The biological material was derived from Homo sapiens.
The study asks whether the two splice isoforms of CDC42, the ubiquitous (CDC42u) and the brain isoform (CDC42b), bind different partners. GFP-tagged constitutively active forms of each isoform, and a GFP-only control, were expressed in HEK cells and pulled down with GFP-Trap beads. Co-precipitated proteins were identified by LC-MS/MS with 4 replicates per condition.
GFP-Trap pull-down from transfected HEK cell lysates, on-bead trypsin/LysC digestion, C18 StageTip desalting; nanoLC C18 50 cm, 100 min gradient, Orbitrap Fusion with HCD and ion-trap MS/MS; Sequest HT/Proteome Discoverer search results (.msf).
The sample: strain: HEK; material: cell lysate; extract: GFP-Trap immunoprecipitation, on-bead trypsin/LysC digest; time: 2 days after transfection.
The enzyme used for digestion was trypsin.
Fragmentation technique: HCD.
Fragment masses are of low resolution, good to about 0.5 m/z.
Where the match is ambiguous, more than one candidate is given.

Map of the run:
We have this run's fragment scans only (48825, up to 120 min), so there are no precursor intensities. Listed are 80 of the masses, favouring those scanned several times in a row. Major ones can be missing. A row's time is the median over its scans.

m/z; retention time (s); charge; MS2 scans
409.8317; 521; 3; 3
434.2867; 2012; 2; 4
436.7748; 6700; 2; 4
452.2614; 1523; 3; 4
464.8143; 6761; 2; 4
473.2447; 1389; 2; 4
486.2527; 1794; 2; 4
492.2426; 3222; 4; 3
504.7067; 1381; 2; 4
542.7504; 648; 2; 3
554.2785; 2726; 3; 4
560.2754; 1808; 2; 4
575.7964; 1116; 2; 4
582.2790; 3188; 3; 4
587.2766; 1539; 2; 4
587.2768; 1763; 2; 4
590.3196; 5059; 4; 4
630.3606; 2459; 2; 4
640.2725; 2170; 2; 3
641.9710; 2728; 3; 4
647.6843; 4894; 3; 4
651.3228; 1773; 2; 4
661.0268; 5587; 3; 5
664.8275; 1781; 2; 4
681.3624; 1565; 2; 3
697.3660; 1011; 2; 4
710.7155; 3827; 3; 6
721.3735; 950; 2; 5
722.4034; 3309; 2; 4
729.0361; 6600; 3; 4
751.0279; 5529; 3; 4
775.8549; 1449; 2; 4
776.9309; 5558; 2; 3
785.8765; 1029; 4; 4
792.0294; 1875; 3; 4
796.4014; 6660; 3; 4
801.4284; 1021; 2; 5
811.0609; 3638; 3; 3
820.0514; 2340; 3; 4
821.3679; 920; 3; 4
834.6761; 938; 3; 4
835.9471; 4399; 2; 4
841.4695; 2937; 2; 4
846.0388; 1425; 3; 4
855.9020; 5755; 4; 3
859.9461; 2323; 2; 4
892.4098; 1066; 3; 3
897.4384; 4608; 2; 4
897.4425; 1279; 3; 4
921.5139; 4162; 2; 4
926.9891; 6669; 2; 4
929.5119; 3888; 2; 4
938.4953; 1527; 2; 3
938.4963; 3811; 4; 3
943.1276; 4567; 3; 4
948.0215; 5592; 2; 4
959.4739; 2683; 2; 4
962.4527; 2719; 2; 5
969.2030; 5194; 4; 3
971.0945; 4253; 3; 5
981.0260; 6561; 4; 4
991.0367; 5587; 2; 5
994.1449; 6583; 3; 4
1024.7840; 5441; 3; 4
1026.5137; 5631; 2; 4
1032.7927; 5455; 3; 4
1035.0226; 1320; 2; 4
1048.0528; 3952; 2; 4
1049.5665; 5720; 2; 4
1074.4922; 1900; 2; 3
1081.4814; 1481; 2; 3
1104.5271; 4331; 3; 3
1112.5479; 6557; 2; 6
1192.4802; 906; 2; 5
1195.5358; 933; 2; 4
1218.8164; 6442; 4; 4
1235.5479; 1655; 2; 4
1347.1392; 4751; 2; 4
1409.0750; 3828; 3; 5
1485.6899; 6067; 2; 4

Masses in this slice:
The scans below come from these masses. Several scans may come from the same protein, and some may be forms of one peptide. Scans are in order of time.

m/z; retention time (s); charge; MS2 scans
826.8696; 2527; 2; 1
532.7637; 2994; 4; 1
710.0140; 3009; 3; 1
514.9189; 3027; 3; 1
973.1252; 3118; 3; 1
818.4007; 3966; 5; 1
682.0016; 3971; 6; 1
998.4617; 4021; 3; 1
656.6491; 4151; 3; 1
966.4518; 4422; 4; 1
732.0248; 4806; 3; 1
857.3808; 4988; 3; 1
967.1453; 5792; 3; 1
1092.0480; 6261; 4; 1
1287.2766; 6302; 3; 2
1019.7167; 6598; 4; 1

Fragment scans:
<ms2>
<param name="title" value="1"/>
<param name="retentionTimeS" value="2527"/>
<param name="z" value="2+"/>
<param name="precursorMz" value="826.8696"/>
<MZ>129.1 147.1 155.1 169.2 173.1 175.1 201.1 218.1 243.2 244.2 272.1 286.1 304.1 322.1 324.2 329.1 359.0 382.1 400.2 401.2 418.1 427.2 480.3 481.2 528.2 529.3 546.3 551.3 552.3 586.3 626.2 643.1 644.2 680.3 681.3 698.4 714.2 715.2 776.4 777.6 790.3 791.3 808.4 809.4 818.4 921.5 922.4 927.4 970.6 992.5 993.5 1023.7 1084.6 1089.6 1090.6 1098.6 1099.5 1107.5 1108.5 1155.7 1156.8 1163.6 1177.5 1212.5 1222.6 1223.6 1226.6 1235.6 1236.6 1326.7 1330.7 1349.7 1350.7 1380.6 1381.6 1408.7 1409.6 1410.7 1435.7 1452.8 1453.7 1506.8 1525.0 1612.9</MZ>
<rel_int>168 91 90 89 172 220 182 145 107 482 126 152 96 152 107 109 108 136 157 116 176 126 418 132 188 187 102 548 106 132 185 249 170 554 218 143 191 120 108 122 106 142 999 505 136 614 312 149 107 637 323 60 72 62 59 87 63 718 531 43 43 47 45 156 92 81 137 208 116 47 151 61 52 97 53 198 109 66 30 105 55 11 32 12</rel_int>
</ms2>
Rank 1: EACNQDALQEAGTFR, probability 0.90
Peak annotations: 808.4 y7 | 1107.5 y10 | 992.5 y9 | 921.5 y8 | 680.3 y6 | 551.3 y5 | 1108.5 y10 isotope | 809.4 y7 isotope | 480.3 y4 | 993.5 y9 isotope | 922.4 y8 isotope | 175.1 y1 | 681.3 y6 isotope | 1235.6 y11 | 714.2 b7-H2O | 528.2 b5-H2O | 201.1 b2 | 418.1 b4 | 173.1 a2 | 400.2 b4-H2O | 1212.5 b12-H2O | 322.1 y2 | 286.1 b3-H2O | 791.3 y7-NH3 | 481.2 y4 isotope | 1236.6 y11 isotope | 552.3 y5 isotope | 546.3 b5 | 304.1 b3 | 1089.6 y10-H2O | 1349.7 y12 | 1350.7 y12 isotope | 1435.7 y13-NH3

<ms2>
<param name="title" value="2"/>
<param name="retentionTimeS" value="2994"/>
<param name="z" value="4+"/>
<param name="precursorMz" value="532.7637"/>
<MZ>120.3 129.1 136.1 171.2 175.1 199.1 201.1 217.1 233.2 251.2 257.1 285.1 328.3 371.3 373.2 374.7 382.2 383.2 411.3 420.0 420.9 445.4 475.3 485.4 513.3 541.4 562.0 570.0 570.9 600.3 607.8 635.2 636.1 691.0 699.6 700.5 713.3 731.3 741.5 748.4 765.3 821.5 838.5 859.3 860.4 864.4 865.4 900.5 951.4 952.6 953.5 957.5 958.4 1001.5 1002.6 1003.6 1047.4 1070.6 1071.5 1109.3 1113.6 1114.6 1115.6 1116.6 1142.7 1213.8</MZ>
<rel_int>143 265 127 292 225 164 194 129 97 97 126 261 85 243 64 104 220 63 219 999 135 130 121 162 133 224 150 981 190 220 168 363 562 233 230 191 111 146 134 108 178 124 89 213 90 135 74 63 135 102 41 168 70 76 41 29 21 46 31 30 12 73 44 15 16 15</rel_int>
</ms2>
Rank 1: MIHMSMQMGNEPPISLRR, probability 0.99
Peak annotations: 420.0 y7++ | 570.0 y10++ | 635.2 y11++ | 371.3 y6++ | 699.6 y12++ | 175.1 y1 | 541.4 y9++ | 382.2 b3 | 600.3 b5 | 859.3 b7 | 765.3 y13++ | 731.3 b6 | 741.5 y6 | 513.3 b4 | 217.1 a2 | 257.1 b4++ | 821.5 y7-NH3 | 713.3 b6-H2O | 860.4 b7 isotope | 838.5 y7 | 383.2 b3 isotope | 1047.4 b9

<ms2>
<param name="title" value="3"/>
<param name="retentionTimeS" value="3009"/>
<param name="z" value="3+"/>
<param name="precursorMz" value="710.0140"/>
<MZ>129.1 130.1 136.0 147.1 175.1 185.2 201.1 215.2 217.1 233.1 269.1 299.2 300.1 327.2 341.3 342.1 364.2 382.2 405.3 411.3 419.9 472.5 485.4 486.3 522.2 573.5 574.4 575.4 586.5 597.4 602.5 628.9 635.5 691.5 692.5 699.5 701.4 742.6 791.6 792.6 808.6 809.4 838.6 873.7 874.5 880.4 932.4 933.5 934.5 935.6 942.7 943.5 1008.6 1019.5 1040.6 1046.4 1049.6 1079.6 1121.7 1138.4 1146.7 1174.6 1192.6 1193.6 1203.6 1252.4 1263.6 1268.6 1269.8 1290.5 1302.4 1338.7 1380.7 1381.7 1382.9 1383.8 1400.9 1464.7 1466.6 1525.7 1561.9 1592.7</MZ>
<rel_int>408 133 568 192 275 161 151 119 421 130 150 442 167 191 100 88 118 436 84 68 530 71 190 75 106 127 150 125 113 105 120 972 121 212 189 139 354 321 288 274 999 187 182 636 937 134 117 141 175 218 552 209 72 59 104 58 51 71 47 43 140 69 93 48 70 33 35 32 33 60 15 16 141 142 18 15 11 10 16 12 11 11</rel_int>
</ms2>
Same neutral mass as scan 2, at another charge and at about the same time. Recurring here: that scan's b3, y1, y7, y7++, y11++ and y12++.
Rank 1: MIHMSMQMGNEPPISLRR, probability 0.99
Peak annotations: 808.6 y14++ | 628.9 y16+++ | 873.7 y15++ | 942.7 y16++ | 419.9 y7++ | 382.2 b3 | 217.1 a2 | 742.6 b13++ | 175.1 y1 | 838.6 y7 | 1381.7 y12-NH3 isotope | 933.5 y16-H2O++ | 1380.7 y12-NH3 | 699.5 y12++ | 635.5 y11++ | 364.2 b3-H2O | 1290.5 b11 | 1121.7 y10-NH3 | 1138.4 y10 | 1269.8 y11

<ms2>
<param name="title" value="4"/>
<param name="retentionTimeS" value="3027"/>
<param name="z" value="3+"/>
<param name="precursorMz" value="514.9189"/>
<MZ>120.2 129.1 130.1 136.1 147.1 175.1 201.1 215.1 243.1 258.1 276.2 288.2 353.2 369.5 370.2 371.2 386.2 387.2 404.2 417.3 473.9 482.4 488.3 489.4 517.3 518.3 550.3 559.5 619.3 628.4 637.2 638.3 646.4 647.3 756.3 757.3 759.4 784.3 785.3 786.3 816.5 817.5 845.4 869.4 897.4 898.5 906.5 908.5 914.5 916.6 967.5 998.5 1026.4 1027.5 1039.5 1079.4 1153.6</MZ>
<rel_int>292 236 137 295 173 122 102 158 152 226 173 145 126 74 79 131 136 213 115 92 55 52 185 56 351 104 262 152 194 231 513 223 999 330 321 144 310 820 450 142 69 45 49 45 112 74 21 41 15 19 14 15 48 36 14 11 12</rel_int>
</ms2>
Rank 1: DRYDSFIELQEK, probability 0.90
Peak annotations: 646.4 y5 | 784.3 b6 | 637.2 b5 | 785.3 b6 isotope | 517.3 y4 | 647.3 y5 isotope | 759.4 y6 | 136.1 immonium Y | 120.2 immonium F | 550.3 b4 | 129.1 y1-H2O | 628.4 y5-H2O | 258.1 y2-H2O | 638.3 b5 isotope | 387.2 y3-NH3 | 619.3 b5-H2O | 488.3 y8-H2O++ | 147.1 y1 | 276.2 y2 | 386.2 y3-H2O | 371.2 y6-H2O++ | 404.2 y3 | 897.4 b7 | 518.3 y4 isotope | 417.3 b3-H2O | 898.5 b7 isotope | 1026.4 b8 | 869.4 a7 | 1027.5 b8 isotope | 906.5 y7

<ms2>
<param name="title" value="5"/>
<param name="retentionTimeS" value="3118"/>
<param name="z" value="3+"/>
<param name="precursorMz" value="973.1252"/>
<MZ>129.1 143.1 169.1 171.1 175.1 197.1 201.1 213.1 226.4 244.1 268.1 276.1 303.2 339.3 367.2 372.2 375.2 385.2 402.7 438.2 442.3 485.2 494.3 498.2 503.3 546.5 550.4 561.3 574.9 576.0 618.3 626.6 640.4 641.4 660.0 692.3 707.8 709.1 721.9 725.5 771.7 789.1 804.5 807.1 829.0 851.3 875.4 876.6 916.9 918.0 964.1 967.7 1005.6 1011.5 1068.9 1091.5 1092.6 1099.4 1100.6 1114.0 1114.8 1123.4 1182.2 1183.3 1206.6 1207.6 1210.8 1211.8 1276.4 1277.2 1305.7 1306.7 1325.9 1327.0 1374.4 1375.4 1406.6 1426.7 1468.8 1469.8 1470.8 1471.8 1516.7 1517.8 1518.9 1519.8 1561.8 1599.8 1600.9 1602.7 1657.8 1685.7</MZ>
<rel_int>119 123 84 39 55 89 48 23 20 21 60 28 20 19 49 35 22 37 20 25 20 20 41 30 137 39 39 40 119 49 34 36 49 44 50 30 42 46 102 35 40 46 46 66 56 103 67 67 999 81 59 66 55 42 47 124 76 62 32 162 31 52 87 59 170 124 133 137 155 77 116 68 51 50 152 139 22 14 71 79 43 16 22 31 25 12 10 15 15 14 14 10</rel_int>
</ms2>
Rank 1: GIPVMGHSEGICHMYVDSEASVDKVTR, probability 0.90
Peak annotations: 1206.6 y11 | 1114.0 y20++ | 1276.4 y23++ | 1374.4 y25++ | 503.3 y4 | 1210.8 y22++ | 1207.6 y11 isotope | 1091.5 y10 | 143.1 a2 | 1305.7 y12 | 851.3 y23+++ | 1182.2 y21++ | 1469.8 y13 isotope | 1092.6 y10 isotope | 1468.8 y13 | 1306.7 y12 isotope | 875.4 y8 | 268.1 b3 | 1005.6 y18++ | 175.1 y1 | 1325.9 y24++ | 660.0 b13++ | 367.2 b4 | 804.5 y7 | 171.1 b2 | 546.5 y10++ | 725.5 b14++ | 618.3 y5 | 498.2 b5 | 692.3 b7 | 276.1 y2 | 375.2 y3 | 1599.8 y14 | 1600.9 y14 isotope

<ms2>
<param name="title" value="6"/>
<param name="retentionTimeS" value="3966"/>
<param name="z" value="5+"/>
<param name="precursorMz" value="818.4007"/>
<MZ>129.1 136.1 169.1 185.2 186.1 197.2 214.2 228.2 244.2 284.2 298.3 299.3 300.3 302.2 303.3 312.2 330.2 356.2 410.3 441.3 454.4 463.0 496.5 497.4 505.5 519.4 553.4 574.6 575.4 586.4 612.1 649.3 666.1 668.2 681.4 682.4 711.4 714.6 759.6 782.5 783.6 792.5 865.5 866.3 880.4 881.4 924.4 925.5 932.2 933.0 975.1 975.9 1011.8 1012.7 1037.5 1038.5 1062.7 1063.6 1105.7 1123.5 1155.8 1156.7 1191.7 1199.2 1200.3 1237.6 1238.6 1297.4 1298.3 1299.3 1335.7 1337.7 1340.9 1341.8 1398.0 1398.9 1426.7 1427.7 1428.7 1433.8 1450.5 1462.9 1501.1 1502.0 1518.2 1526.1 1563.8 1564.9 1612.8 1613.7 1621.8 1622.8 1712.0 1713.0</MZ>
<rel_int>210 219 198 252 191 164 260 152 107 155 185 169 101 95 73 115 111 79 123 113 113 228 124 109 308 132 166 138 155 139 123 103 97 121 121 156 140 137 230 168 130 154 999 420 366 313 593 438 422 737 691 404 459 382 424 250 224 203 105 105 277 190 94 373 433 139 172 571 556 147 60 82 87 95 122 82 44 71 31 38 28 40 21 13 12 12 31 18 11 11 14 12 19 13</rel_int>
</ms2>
Rank 1: VNGSSHVENIQGAGGSPVSWEHFFHSLMLYHEHLRK at M+1, probability 0.75; or VNGSSHVENIQ(deam)GAGGSPVSWEHFFHSLMLYHEHLRK, probability 0.05; or VNGSSHVEN(deam)IQGAGGSPVSWEHFFHSLMLYHEHLRK, probability 0.05
Peak annotations (first sequence): 865.5 y20+++ | 975.1 y25+++ | 924.4 b9 | 1297.4 y20++ | 925.5 b9 isotope | 1037.5 b10 | 932.2 y23+++ | 1199.2 y18++ | 880.4 b19-H2O++ | 1155.8 y17++ | 214.2 b2 | 1038.5 b10 isotope | 463.0 b9++ | 1062.7 y16++ | 136.1 immonium Y | 129.1 y1-H2O | 782.5 y12++ or a8 | 553.4 y4 | 197.2 b2-NH3 | 682.4 y5 | 792.5 b8-H2O | 519.4 b10++ | 612.1 b12++ | 410.3 y6++ | 1398.0 y23++ | 681.4 b7 | 330.2 a4 | 1340.9 y21++ | 1426.7 y11 | 1563.8 y12 | 1564.9 y12 isotope

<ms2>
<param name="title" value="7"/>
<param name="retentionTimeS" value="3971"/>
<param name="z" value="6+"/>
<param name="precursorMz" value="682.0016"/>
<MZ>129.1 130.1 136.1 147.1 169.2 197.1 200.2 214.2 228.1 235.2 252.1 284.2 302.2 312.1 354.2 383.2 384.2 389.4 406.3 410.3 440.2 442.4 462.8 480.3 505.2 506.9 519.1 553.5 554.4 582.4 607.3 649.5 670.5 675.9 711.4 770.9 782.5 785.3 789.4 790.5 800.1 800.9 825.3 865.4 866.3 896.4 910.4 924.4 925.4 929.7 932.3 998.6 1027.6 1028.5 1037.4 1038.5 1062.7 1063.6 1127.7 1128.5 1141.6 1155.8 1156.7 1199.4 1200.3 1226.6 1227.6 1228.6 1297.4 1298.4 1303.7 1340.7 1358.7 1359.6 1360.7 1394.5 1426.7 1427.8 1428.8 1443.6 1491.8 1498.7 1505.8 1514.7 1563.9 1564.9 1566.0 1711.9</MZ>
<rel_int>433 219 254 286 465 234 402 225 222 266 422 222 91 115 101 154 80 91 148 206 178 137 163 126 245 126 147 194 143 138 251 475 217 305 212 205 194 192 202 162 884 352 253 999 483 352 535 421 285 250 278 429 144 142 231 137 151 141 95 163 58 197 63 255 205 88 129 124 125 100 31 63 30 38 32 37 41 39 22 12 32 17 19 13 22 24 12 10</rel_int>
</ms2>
Rank 1: VNGSSHVENIQGAGGSPVSWEHFFHSLMLYHEHLRK, probability 0.99
Peak annotations: 865.4 y20+++ | 800.1 y18+++ | 129.1 y1-H2O | 924.4 b9 | 896.4 a9 | 675.9 b14++ | 147.1 y1 | 925.4 b9 isotope | 932.3 y23+++ | 1199.4 y18++ | 136.1 immonium Y | 929.7 y14++ | 197.1 b2-NH3 | 1037.4 b10 | 214.2 b2 | 670.5 y10++ | 410.3 y6++ | 1155.8 y17++ | 553.5 y4 | 782.5 y12++ or a8 | 462.8 b9++ | 1062.7 y16++ | 519.1 b10++ | 582.4 b6 | 1038.5 b10 isotope | 1297.4 y20++ | 1226.6 y9 | 1340.7 y21++ | 1426.7 y11 | 1427.8 y11 isotope | 1564.9 y12 isotope | 1563.9 y12

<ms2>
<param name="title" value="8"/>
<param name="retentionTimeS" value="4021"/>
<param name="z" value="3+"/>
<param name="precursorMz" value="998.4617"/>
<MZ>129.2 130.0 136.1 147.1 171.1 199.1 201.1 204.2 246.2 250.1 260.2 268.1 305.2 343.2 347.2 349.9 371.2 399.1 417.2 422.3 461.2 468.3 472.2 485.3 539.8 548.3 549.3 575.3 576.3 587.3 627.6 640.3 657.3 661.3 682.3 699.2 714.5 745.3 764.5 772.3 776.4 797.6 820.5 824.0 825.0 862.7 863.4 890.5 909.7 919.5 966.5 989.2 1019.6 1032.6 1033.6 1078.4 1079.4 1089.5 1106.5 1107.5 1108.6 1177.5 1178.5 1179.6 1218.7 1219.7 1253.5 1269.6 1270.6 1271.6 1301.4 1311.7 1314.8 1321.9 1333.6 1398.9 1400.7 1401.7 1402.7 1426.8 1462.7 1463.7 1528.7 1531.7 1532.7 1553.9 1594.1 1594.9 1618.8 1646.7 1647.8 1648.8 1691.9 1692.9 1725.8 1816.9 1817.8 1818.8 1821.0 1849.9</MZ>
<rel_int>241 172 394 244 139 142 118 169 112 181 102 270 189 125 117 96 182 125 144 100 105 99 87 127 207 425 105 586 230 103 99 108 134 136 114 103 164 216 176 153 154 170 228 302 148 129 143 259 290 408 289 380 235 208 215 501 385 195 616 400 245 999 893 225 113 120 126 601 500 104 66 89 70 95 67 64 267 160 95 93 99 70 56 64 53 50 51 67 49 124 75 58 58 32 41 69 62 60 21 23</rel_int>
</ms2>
Rank 1: KLAEGSAYEEVPTSMMYSENDISNSIK, probability 0.99
Peak annotations: 1177.5 b11 | 1178.5 b11 isotope | 1106.5 y10 | 1269.6 y11 | 1078.4 b10 | 1270.6 y11 isotope | 548.3 y5 | 1107.5 y10 isotope | 136.1 immonium Y | 1079.4 b10 isotope | 1400.7 y12 | 890.5 y8 | 147.1 y1 | 129.2 y1-H2O | 1019.6 y9 | 820.5 b8 | 539.8 b10++ | 1089.5 y10-NH3 | 250.1 b5++ | 797.6 b15++ | 1401.7 y12 isotope | 776.4 y7 | 661.3 y6 | 657.3 b7 | 347.2 y3 | 640.3 b7-NH3 | 549.3 y5 isotope | 461.2 y4 | 260.2 y2 | 1462.7 b14 | 1463.7 b14 isotope | 1816.9 y16 | 1531.7 y13 | 1817.8 y16 isotope | 1532.7 y13 isotope | 1618.8 y14

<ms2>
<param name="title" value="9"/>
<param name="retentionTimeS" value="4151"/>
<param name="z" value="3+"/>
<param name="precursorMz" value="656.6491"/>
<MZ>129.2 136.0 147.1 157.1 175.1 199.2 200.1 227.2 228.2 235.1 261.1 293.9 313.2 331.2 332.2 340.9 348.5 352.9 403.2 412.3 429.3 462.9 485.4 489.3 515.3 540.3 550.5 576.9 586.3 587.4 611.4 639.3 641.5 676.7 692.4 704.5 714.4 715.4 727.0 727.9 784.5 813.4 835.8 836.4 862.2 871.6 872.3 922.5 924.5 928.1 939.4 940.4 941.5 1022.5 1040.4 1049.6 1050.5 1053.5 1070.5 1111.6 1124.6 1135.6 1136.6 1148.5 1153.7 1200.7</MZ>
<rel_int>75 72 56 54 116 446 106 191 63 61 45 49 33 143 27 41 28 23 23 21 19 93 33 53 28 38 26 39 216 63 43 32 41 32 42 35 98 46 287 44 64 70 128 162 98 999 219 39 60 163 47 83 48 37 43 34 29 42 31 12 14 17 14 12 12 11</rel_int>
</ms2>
Rank 1: LLACDGNEIDTMFVDRR, probability 0.90
Peak annotations: 871.6 y15++ | 199.2 a2 | 727.0 y12++ | 227.2 b2 | 928.1 y16++ | 331.2 y2 | 835.8 y14++ | 175.1 y1 | 462.9 y7++ | 784.5 y13++ | 924.5 y7 | 692.4 y5 | 641.5 y10++ | 576.9 y9++ | 313.2 y2-H2O | 412.3 y6++

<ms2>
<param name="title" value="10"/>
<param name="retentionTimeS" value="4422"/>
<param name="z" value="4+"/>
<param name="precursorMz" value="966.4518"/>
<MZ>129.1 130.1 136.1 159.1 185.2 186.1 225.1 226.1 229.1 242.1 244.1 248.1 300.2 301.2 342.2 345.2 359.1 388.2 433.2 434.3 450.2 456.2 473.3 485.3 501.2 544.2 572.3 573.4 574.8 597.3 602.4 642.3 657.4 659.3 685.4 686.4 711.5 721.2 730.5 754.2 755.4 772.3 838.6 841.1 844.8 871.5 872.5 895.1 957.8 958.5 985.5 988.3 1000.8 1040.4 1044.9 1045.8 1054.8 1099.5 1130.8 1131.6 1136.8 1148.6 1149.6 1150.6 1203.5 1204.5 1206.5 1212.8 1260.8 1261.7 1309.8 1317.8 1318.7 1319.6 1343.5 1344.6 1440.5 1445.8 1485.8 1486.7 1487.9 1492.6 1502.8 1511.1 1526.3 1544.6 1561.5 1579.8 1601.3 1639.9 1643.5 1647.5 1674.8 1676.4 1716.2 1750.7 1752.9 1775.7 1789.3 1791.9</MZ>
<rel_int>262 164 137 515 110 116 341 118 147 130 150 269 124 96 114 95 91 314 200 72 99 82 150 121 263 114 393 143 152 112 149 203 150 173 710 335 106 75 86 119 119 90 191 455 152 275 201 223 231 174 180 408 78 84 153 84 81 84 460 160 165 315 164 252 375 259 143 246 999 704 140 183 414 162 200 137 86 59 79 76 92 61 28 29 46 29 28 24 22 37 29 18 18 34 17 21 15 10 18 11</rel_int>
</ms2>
Rank 1: SHYLALWNNEDPYGDIWLTDKQPEEHNFSDTK, probability 0.90
Peak annotations: 1260.8 y21++ | 685.4 b6 | 159.1 immonium W | 1130.8 y19++ | 841.1 y21+++ | 988.3 y16++ | 572.3 b5 | 1203.5 y10 | 225.1 b2 | 686.4 b6 isotope | 388.2 b3 | 871.5 b7 | 248.1 y2 | 501.2 b4 | 129.1 y1-H2O | 1204.5 y10 isotope | 895.1 y15++ | 433.2 y4-NH3 | 1343.5 b11 | 838.6 y14++ | 985.5 b8 | 659.3 y16+++ | 1044.9 y17++ | 844.8 b21+++ | 657.4 a6 | 473.3 a4 | 602.4 y10++ | 573.4 b5 isotope | 136.1 immonium Y | 1344.6 b11 isotope | 754.2 y19+++ | 544.2 a5 | 597.3 y5 | 711.5 y6 | 450.2 y4 | 345.2 y3-H2O | 1487.9 y25-H2O++ | 730.5 y12++ | 1099.5 b9 | 434.3 y4-NH3 isotope | 1750.7 b29++ | 1775.7 b15

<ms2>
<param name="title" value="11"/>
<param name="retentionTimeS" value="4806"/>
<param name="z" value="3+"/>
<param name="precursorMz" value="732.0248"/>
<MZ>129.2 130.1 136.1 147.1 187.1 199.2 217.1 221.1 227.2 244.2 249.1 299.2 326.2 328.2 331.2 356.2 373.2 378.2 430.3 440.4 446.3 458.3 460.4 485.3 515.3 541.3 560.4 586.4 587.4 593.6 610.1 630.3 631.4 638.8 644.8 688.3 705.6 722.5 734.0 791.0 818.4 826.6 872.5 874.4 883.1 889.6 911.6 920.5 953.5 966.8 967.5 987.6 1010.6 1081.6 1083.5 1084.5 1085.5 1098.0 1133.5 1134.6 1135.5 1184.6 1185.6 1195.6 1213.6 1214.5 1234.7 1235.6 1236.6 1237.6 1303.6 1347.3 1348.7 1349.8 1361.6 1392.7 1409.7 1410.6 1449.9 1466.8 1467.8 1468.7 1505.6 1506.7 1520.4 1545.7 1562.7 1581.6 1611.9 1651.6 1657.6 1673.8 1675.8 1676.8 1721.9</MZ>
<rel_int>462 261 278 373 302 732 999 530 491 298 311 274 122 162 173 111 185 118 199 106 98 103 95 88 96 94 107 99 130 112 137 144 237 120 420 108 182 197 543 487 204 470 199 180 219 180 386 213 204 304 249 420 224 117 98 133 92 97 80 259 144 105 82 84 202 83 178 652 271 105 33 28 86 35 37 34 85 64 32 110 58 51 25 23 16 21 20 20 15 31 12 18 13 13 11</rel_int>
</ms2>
Rank 1: MLQGLANGPQCAHYCFSLLK, probability 0.90
Peak annotations: 217.1 a2 | 734.0 y13++ | 227.2 b2-H2O | 791.0 y14++ | 826.6 y15++ | 129.2 y1-H2O | 911.6 y17++ or b17++ | 147.1 y1 | 187.1 y3++ or b3++ | 136.1 immonium Y | 1010.6 y8 or b10 | 883.1 y16++ | 430.3 b4 | 373.2 y3 or b3 | 705.6 y12++ | 1081.6 y9 | 1466.8 y13 | 1184.6 y10 or b12 | 586.4 a6 | 515.3 a5 | 460.4 y4 | 541.3 y9++ | 1409.7 y12 | 1410.6 y12 isotope | 1467.8 y13 isotope | 1392.7 y12-NH3 | 1303.6 b13-H2O | 1651.6 y15 | 1562.7 y14-H2O

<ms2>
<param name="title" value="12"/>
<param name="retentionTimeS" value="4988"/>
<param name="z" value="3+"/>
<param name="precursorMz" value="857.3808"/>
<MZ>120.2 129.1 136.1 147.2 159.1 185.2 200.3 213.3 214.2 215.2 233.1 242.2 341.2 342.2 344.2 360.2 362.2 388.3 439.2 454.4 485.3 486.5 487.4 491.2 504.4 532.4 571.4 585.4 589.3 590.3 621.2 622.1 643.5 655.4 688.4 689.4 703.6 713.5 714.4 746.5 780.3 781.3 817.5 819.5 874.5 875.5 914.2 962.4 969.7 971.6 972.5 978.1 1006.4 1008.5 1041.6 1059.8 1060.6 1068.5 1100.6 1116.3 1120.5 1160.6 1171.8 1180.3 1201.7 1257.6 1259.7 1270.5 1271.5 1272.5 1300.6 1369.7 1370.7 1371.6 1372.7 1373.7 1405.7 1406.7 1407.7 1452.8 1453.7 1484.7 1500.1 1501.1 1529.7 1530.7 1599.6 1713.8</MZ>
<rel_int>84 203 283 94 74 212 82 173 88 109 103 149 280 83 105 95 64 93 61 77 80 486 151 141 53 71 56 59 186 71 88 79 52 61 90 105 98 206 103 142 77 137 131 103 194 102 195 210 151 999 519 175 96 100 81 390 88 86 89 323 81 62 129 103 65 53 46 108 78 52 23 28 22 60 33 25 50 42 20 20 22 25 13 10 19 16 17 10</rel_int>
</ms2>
Rank 1: not identified

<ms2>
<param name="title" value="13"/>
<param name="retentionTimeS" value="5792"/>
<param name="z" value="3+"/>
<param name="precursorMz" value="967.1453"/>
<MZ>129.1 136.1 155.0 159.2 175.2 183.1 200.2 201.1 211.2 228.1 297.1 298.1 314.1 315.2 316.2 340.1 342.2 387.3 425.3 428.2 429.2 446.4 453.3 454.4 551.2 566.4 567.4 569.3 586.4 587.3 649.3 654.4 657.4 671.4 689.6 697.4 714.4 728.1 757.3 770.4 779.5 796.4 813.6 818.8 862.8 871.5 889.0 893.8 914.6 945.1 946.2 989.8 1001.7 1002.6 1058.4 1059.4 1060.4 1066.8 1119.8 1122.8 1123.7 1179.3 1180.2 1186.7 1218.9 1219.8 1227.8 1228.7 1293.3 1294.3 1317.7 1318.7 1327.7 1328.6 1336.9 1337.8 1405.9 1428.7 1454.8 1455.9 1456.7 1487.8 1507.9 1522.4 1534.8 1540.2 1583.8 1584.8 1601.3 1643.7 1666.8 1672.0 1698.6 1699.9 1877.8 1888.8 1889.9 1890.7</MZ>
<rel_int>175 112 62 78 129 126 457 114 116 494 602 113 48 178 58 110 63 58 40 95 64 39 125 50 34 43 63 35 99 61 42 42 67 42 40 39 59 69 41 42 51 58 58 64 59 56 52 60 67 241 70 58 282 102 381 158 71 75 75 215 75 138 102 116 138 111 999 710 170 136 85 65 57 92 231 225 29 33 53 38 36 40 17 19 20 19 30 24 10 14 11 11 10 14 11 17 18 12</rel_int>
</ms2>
Rank 1: NLSMPLELICSDEHMQGSGSLAQAVIR, probability 0.90
Peak annotations: 1227.8 y23++ | 297.1 b3-H2O | 228.1 b2 | 200.2 a2 | 1058.4 y20++ or y11 | 1001.7 y10 or y19++ | 945.1 y18++ | 1336.9 y25++ | 1122.8 y21++ | 315.2 b3 | 1293.3 y24++ | 1218.9 y23-H2O++ | 1179.3 y22++ | 175.2 y1 | 1186.7 y12 | 211.2 b2-NH3 | 586.4 y5 | 428.2 b4-H2O | 1317.7 y13 | 728.1 y14++ | 914.6 y9 | 657.4 y6 | 1318.7 y13 isotope | 714.4 b13-H2O++ | 387.3 y3 | 1327.7 y25-H2O++ | 1454.8 y14 | 770.4 y7 | 1455.9 y14 isotope | 569.3 y5-NH3 | 1428.7 b13-NH3 | 1583.8 y15 | 1584.8 y15 isotope | 1889.9 y18 isotope | 1888.8 y18

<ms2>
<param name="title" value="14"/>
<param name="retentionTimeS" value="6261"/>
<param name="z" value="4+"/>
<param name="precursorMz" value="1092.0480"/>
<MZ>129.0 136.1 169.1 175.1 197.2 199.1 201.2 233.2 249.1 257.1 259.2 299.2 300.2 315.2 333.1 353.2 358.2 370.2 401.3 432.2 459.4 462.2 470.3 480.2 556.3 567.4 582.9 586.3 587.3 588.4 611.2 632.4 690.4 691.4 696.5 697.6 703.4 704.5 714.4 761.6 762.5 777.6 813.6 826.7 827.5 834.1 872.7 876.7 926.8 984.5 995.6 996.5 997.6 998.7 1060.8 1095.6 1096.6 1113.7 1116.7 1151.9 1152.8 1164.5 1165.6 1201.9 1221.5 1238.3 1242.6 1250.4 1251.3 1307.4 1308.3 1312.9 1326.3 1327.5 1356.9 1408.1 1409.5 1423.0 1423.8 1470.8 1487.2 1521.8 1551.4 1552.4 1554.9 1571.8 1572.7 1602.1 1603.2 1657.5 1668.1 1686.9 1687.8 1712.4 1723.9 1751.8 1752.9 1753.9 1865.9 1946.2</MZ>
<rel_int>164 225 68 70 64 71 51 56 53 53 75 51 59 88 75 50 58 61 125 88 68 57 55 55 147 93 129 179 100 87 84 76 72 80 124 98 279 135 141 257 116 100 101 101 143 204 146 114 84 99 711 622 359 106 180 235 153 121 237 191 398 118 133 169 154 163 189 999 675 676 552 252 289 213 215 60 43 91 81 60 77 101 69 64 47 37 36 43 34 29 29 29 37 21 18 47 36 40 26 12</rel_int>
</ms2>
Rank 1: KQLWFPSNYVEEMVNPVALEPEREHLDENSPLGDLLR at M+1, probability 0.98
Peak annotations: 1250.4 y22++ | 995.6 y17++ | 1307.4 y23++ | 703.4 b5 | 761.6 b12++ | 1116.7 y19++ | 1095.6 y10-H2O | 136.1 immonium Y | 1356.9 y24++ | 834.1 y22+++ | 1151.9 y20++ | 1201.9 y21++ | 129.0 b2++ | 1096.6 y10-H2O isotope | 556.3 b4 | 704.5 b5 isotope | 1165.6 b29+++ | 582.9 b9++ | 401.3 y3 | 1113.7 y10 | 1164.5 b9 | 876.7 b14++ | 1521.8 b12 | 984.5 y9 | 632.4 b10++ | 175.1 y1 | 1551.4 y27++ | 370.2 b3 | 257.1 b2 | 201.2 y3++ | 353.2 b3-NH3 | 1751.8 b14 | 1752.9 b14 isotope | 1865.9 b15

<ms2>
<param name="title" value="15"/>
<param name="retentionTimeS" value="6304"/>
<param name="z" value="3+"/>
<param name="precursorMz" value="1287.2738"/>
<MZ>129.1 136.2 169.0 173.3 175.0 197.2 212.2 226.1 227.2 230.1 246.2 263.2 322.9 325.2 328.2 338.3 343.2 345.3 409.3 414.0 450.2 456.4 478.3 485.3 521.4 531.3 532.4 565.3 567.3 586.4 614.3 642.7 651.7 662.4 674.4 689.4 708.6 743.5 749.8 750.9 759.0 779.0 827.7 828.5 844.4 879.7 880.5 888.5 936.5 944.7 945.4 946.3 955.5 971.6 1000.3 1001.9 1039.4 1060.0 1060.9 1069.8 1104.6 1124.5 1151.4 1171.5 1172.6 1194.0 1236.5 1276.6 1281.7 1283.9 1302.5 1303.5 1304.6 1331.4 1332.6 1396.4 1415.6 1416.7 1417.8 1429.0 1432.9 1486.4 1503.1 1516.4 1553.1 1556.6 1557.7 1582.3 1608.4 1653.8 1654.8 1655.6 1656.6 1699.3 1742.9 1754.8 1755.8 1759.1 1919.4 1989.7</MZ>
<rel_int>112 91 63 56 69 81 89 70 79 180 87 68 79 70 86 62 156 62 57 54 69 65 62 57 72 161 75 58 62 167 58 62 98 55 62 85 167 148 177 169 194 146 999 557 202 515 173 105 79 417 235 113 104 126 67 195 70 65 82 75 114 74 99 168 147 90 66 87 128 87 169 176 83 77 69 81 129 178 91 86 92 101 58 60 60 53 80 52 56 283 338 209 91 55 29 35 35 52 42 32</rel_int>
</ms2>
Rank 1: HGIGLSTSSDSEMITQLLAYTPPQEQDDTPDWVAR at M+1, probability 0.25; or HGIGLSTSSDSEMITQLLAYTPPQEQ(deam)DDTPDWVAR, probability 0.25; or HGIGLSTSSDSEMITQ(deam)LLAYTPPQEQDDTPDWVAR, probability 0.20; or HGIGLSTSSDSEMITQLLAYTPPQ(deam)EQDDTPDWVAR, probability 0.20
Peak annotations (first sequence): 827.7 y14++ | 879.7 b17++ | 1654.8 y14 isotope | 1653.8 y14 | 844.4 y7 | 759.0 b15++ | 1302.5 b13 | 1171.5 b12 | 586.4 b12++ | 708.6 b14++ | 531.3 y4 | 743.5 y6 | 1172.6 b12 isotope | 779.0 y13++ | 1415.6 b14 | 971.6 b19++ | 955.5 b10 | 651.7 b13++ | 136.2 immonium Y | 246.2 y2 | 328.2 y3-NH3 | 1331.4 y11 | 532.4 y4 isotope | 175.0 y1 | 345.3 y3 | 478.3 b5 | 565.3 b6 | 173.3 y3++ | 1556.6 y13 | 1755.8 y15 isotope | 1754.8 y15

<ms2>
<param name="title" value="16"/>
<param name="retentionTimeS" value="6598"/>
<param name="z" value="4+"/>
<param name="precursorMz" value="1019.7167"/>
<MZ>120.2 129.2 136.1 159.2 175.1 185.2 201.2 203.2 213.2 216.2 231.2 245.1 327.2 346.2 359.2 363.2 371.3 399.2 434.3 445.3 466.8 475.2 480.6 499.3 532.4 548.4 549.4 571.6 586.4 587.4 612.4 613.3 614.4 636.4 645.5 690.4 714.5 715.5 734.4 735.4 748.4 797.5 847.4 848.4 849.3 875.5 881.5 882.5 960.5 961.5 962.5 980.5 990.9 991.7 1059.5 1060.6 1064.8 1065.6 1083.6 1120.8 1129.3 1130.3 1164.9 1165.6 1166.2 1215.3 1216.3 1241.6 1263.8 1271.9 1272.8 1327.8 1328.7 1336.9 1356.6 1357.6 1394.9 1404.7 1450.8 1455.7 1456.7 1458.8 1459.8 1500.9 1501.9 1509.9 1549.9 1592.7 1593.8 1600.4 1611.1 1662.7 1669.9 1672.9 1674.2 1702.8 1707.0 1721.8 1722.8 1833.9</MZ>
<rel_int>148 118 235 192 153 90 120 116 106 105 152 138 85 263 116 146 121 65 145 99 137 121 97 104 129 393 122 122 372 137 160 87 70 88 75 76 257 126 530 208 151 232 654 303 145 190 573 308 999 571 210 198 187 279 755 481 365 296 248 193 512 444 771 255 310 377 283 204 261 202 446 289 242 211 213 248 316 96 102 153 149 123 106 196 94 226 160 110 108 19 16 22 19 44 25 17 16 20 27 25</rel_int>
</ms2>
Rank 1: YGSSHTDVIVTEDENTAEFFLQHVDSACVFWNASTR, probability 0.90
Peak annotations: 960.5 b9 | 1164.9 y20++ | 1059.5 b10 | 847.4 b8 | 881.5 y7 | 961.5 b9 isotope | 734.4 y6 | 1129.3 y19++ | 1060.6 b10 isotope | 548.4 y5 | 1215.3 y21++ | 1064.8 y18++ | 882.5 y7 isotope | 848.4 b8 isotope | 1327.8 y23-H2O++ | 346.2 y3-NH3 | 1083.6 y9 | 136.1 immonium Y | 1356.6 y12 | 1336.9 y23++ | 735.4 y6 isotope | 1241.6 y11 | 980.5 y8 | 159.2 immonium W | 1549.9 y27-H2O++ | 175.1 y1 | 1455.7 y13 | 748.4 b7 | 1456.7 y13 isotope | 120.2 immonium F | 363.2 y3 | 434.3 y4 | 532.4 b5 | 1458.8 y25++ | 549.4 y5 isotope | 203.2 b2-H2O | 1592.7 y14 | 1593.8 y14 isotope | 1404.7 b13 | 645.5 b12++ | 1833.9 y16 | 1662.7 b30-H2O++ | 1702.8 y15-H2O

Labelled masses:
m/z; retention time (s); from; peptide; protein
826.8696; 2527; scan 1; EACNQDALQEAGTFR; RNF213
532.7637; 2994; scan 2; MIHMSMQMGNEPPISLRR; NUP205
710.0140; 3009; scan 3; MIHMSMQMGNEPPISLRR; NUP205
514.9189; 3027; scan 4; DRYDSFIELQEK; FARSB
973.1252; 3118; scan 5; GIPVMGHSEGICHMYVDSEASVDKVTR; ALDH18A1
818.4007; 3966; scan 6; VNGSSHVENIQGAGGSPVSWEHFFHSLMLYHEHLRK at M+1 (modification uncertain); NUP205
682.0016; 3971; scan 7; VNGSSHVENIQGAGGSPVSWEHFFHSLMLYHEHLRK; NUP205
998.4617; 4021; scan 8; KLAEGSAYEEVPTSMMYSENDISNSIK; PLCG1
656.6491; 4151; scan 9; LLACDGNEIDTMFVDRR; ABHD16A
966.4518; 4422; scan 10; SHYLALWNNEDPYGDIWLTDKQPEEHNFSDTK; RADX
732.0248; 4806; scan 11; MLQGLANGPQCAHYCFSLLK; NUP205
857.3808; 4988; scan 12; unknown; -
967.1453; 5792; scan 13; NLSMPLELICSDEHMQGSGSLAQAVIR; RNF213
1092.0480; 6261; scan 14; KQLWFPSNYVEEMVNPVALEPEREHLDENSPLGDLLR at M+1; PLCG1
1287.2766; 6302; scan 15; HGIGLSTSSDSEMITQLLAYTPPQEQDDTPDWVAR at M+1 (modification uncertain); PPAT
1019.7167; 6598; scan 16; YGSSHTDVIVTEDENTAEFFLQHVDSACVFWNASTR; ALDH18A1

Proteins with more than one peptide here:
- Scans 1 and 13: 2 peptides of E3 ubiquitin-protein ligase RNF213 (RNF213, Q63HN8). These scans cover residues 3607-3621 and 3888-3914 of its 5207 residues.
- Scans 2, 3, 6, 7 and 11: 3 peptides of Nuclear pore complex protein Nup205 (NUP205, Q92621). These scans cover residues 420-437 and 516-571 of its 2012 residues.
- Scans 5 and 16: 2 peptides of Delta-1-pyrroline-5-carboxylate synthase (ALDH18A1, P54886). These scans cover residues 573-599 and 691-726 of its 795 residues.
- Scans 8 and 14: 2 peptides of 1-phosphatidylinositol 4,5-bisphosphate phosphodiesterase gamma-1 (PLCG1, P19174). These scans cover residues 465-491 and 837-873 of its 1290 residues.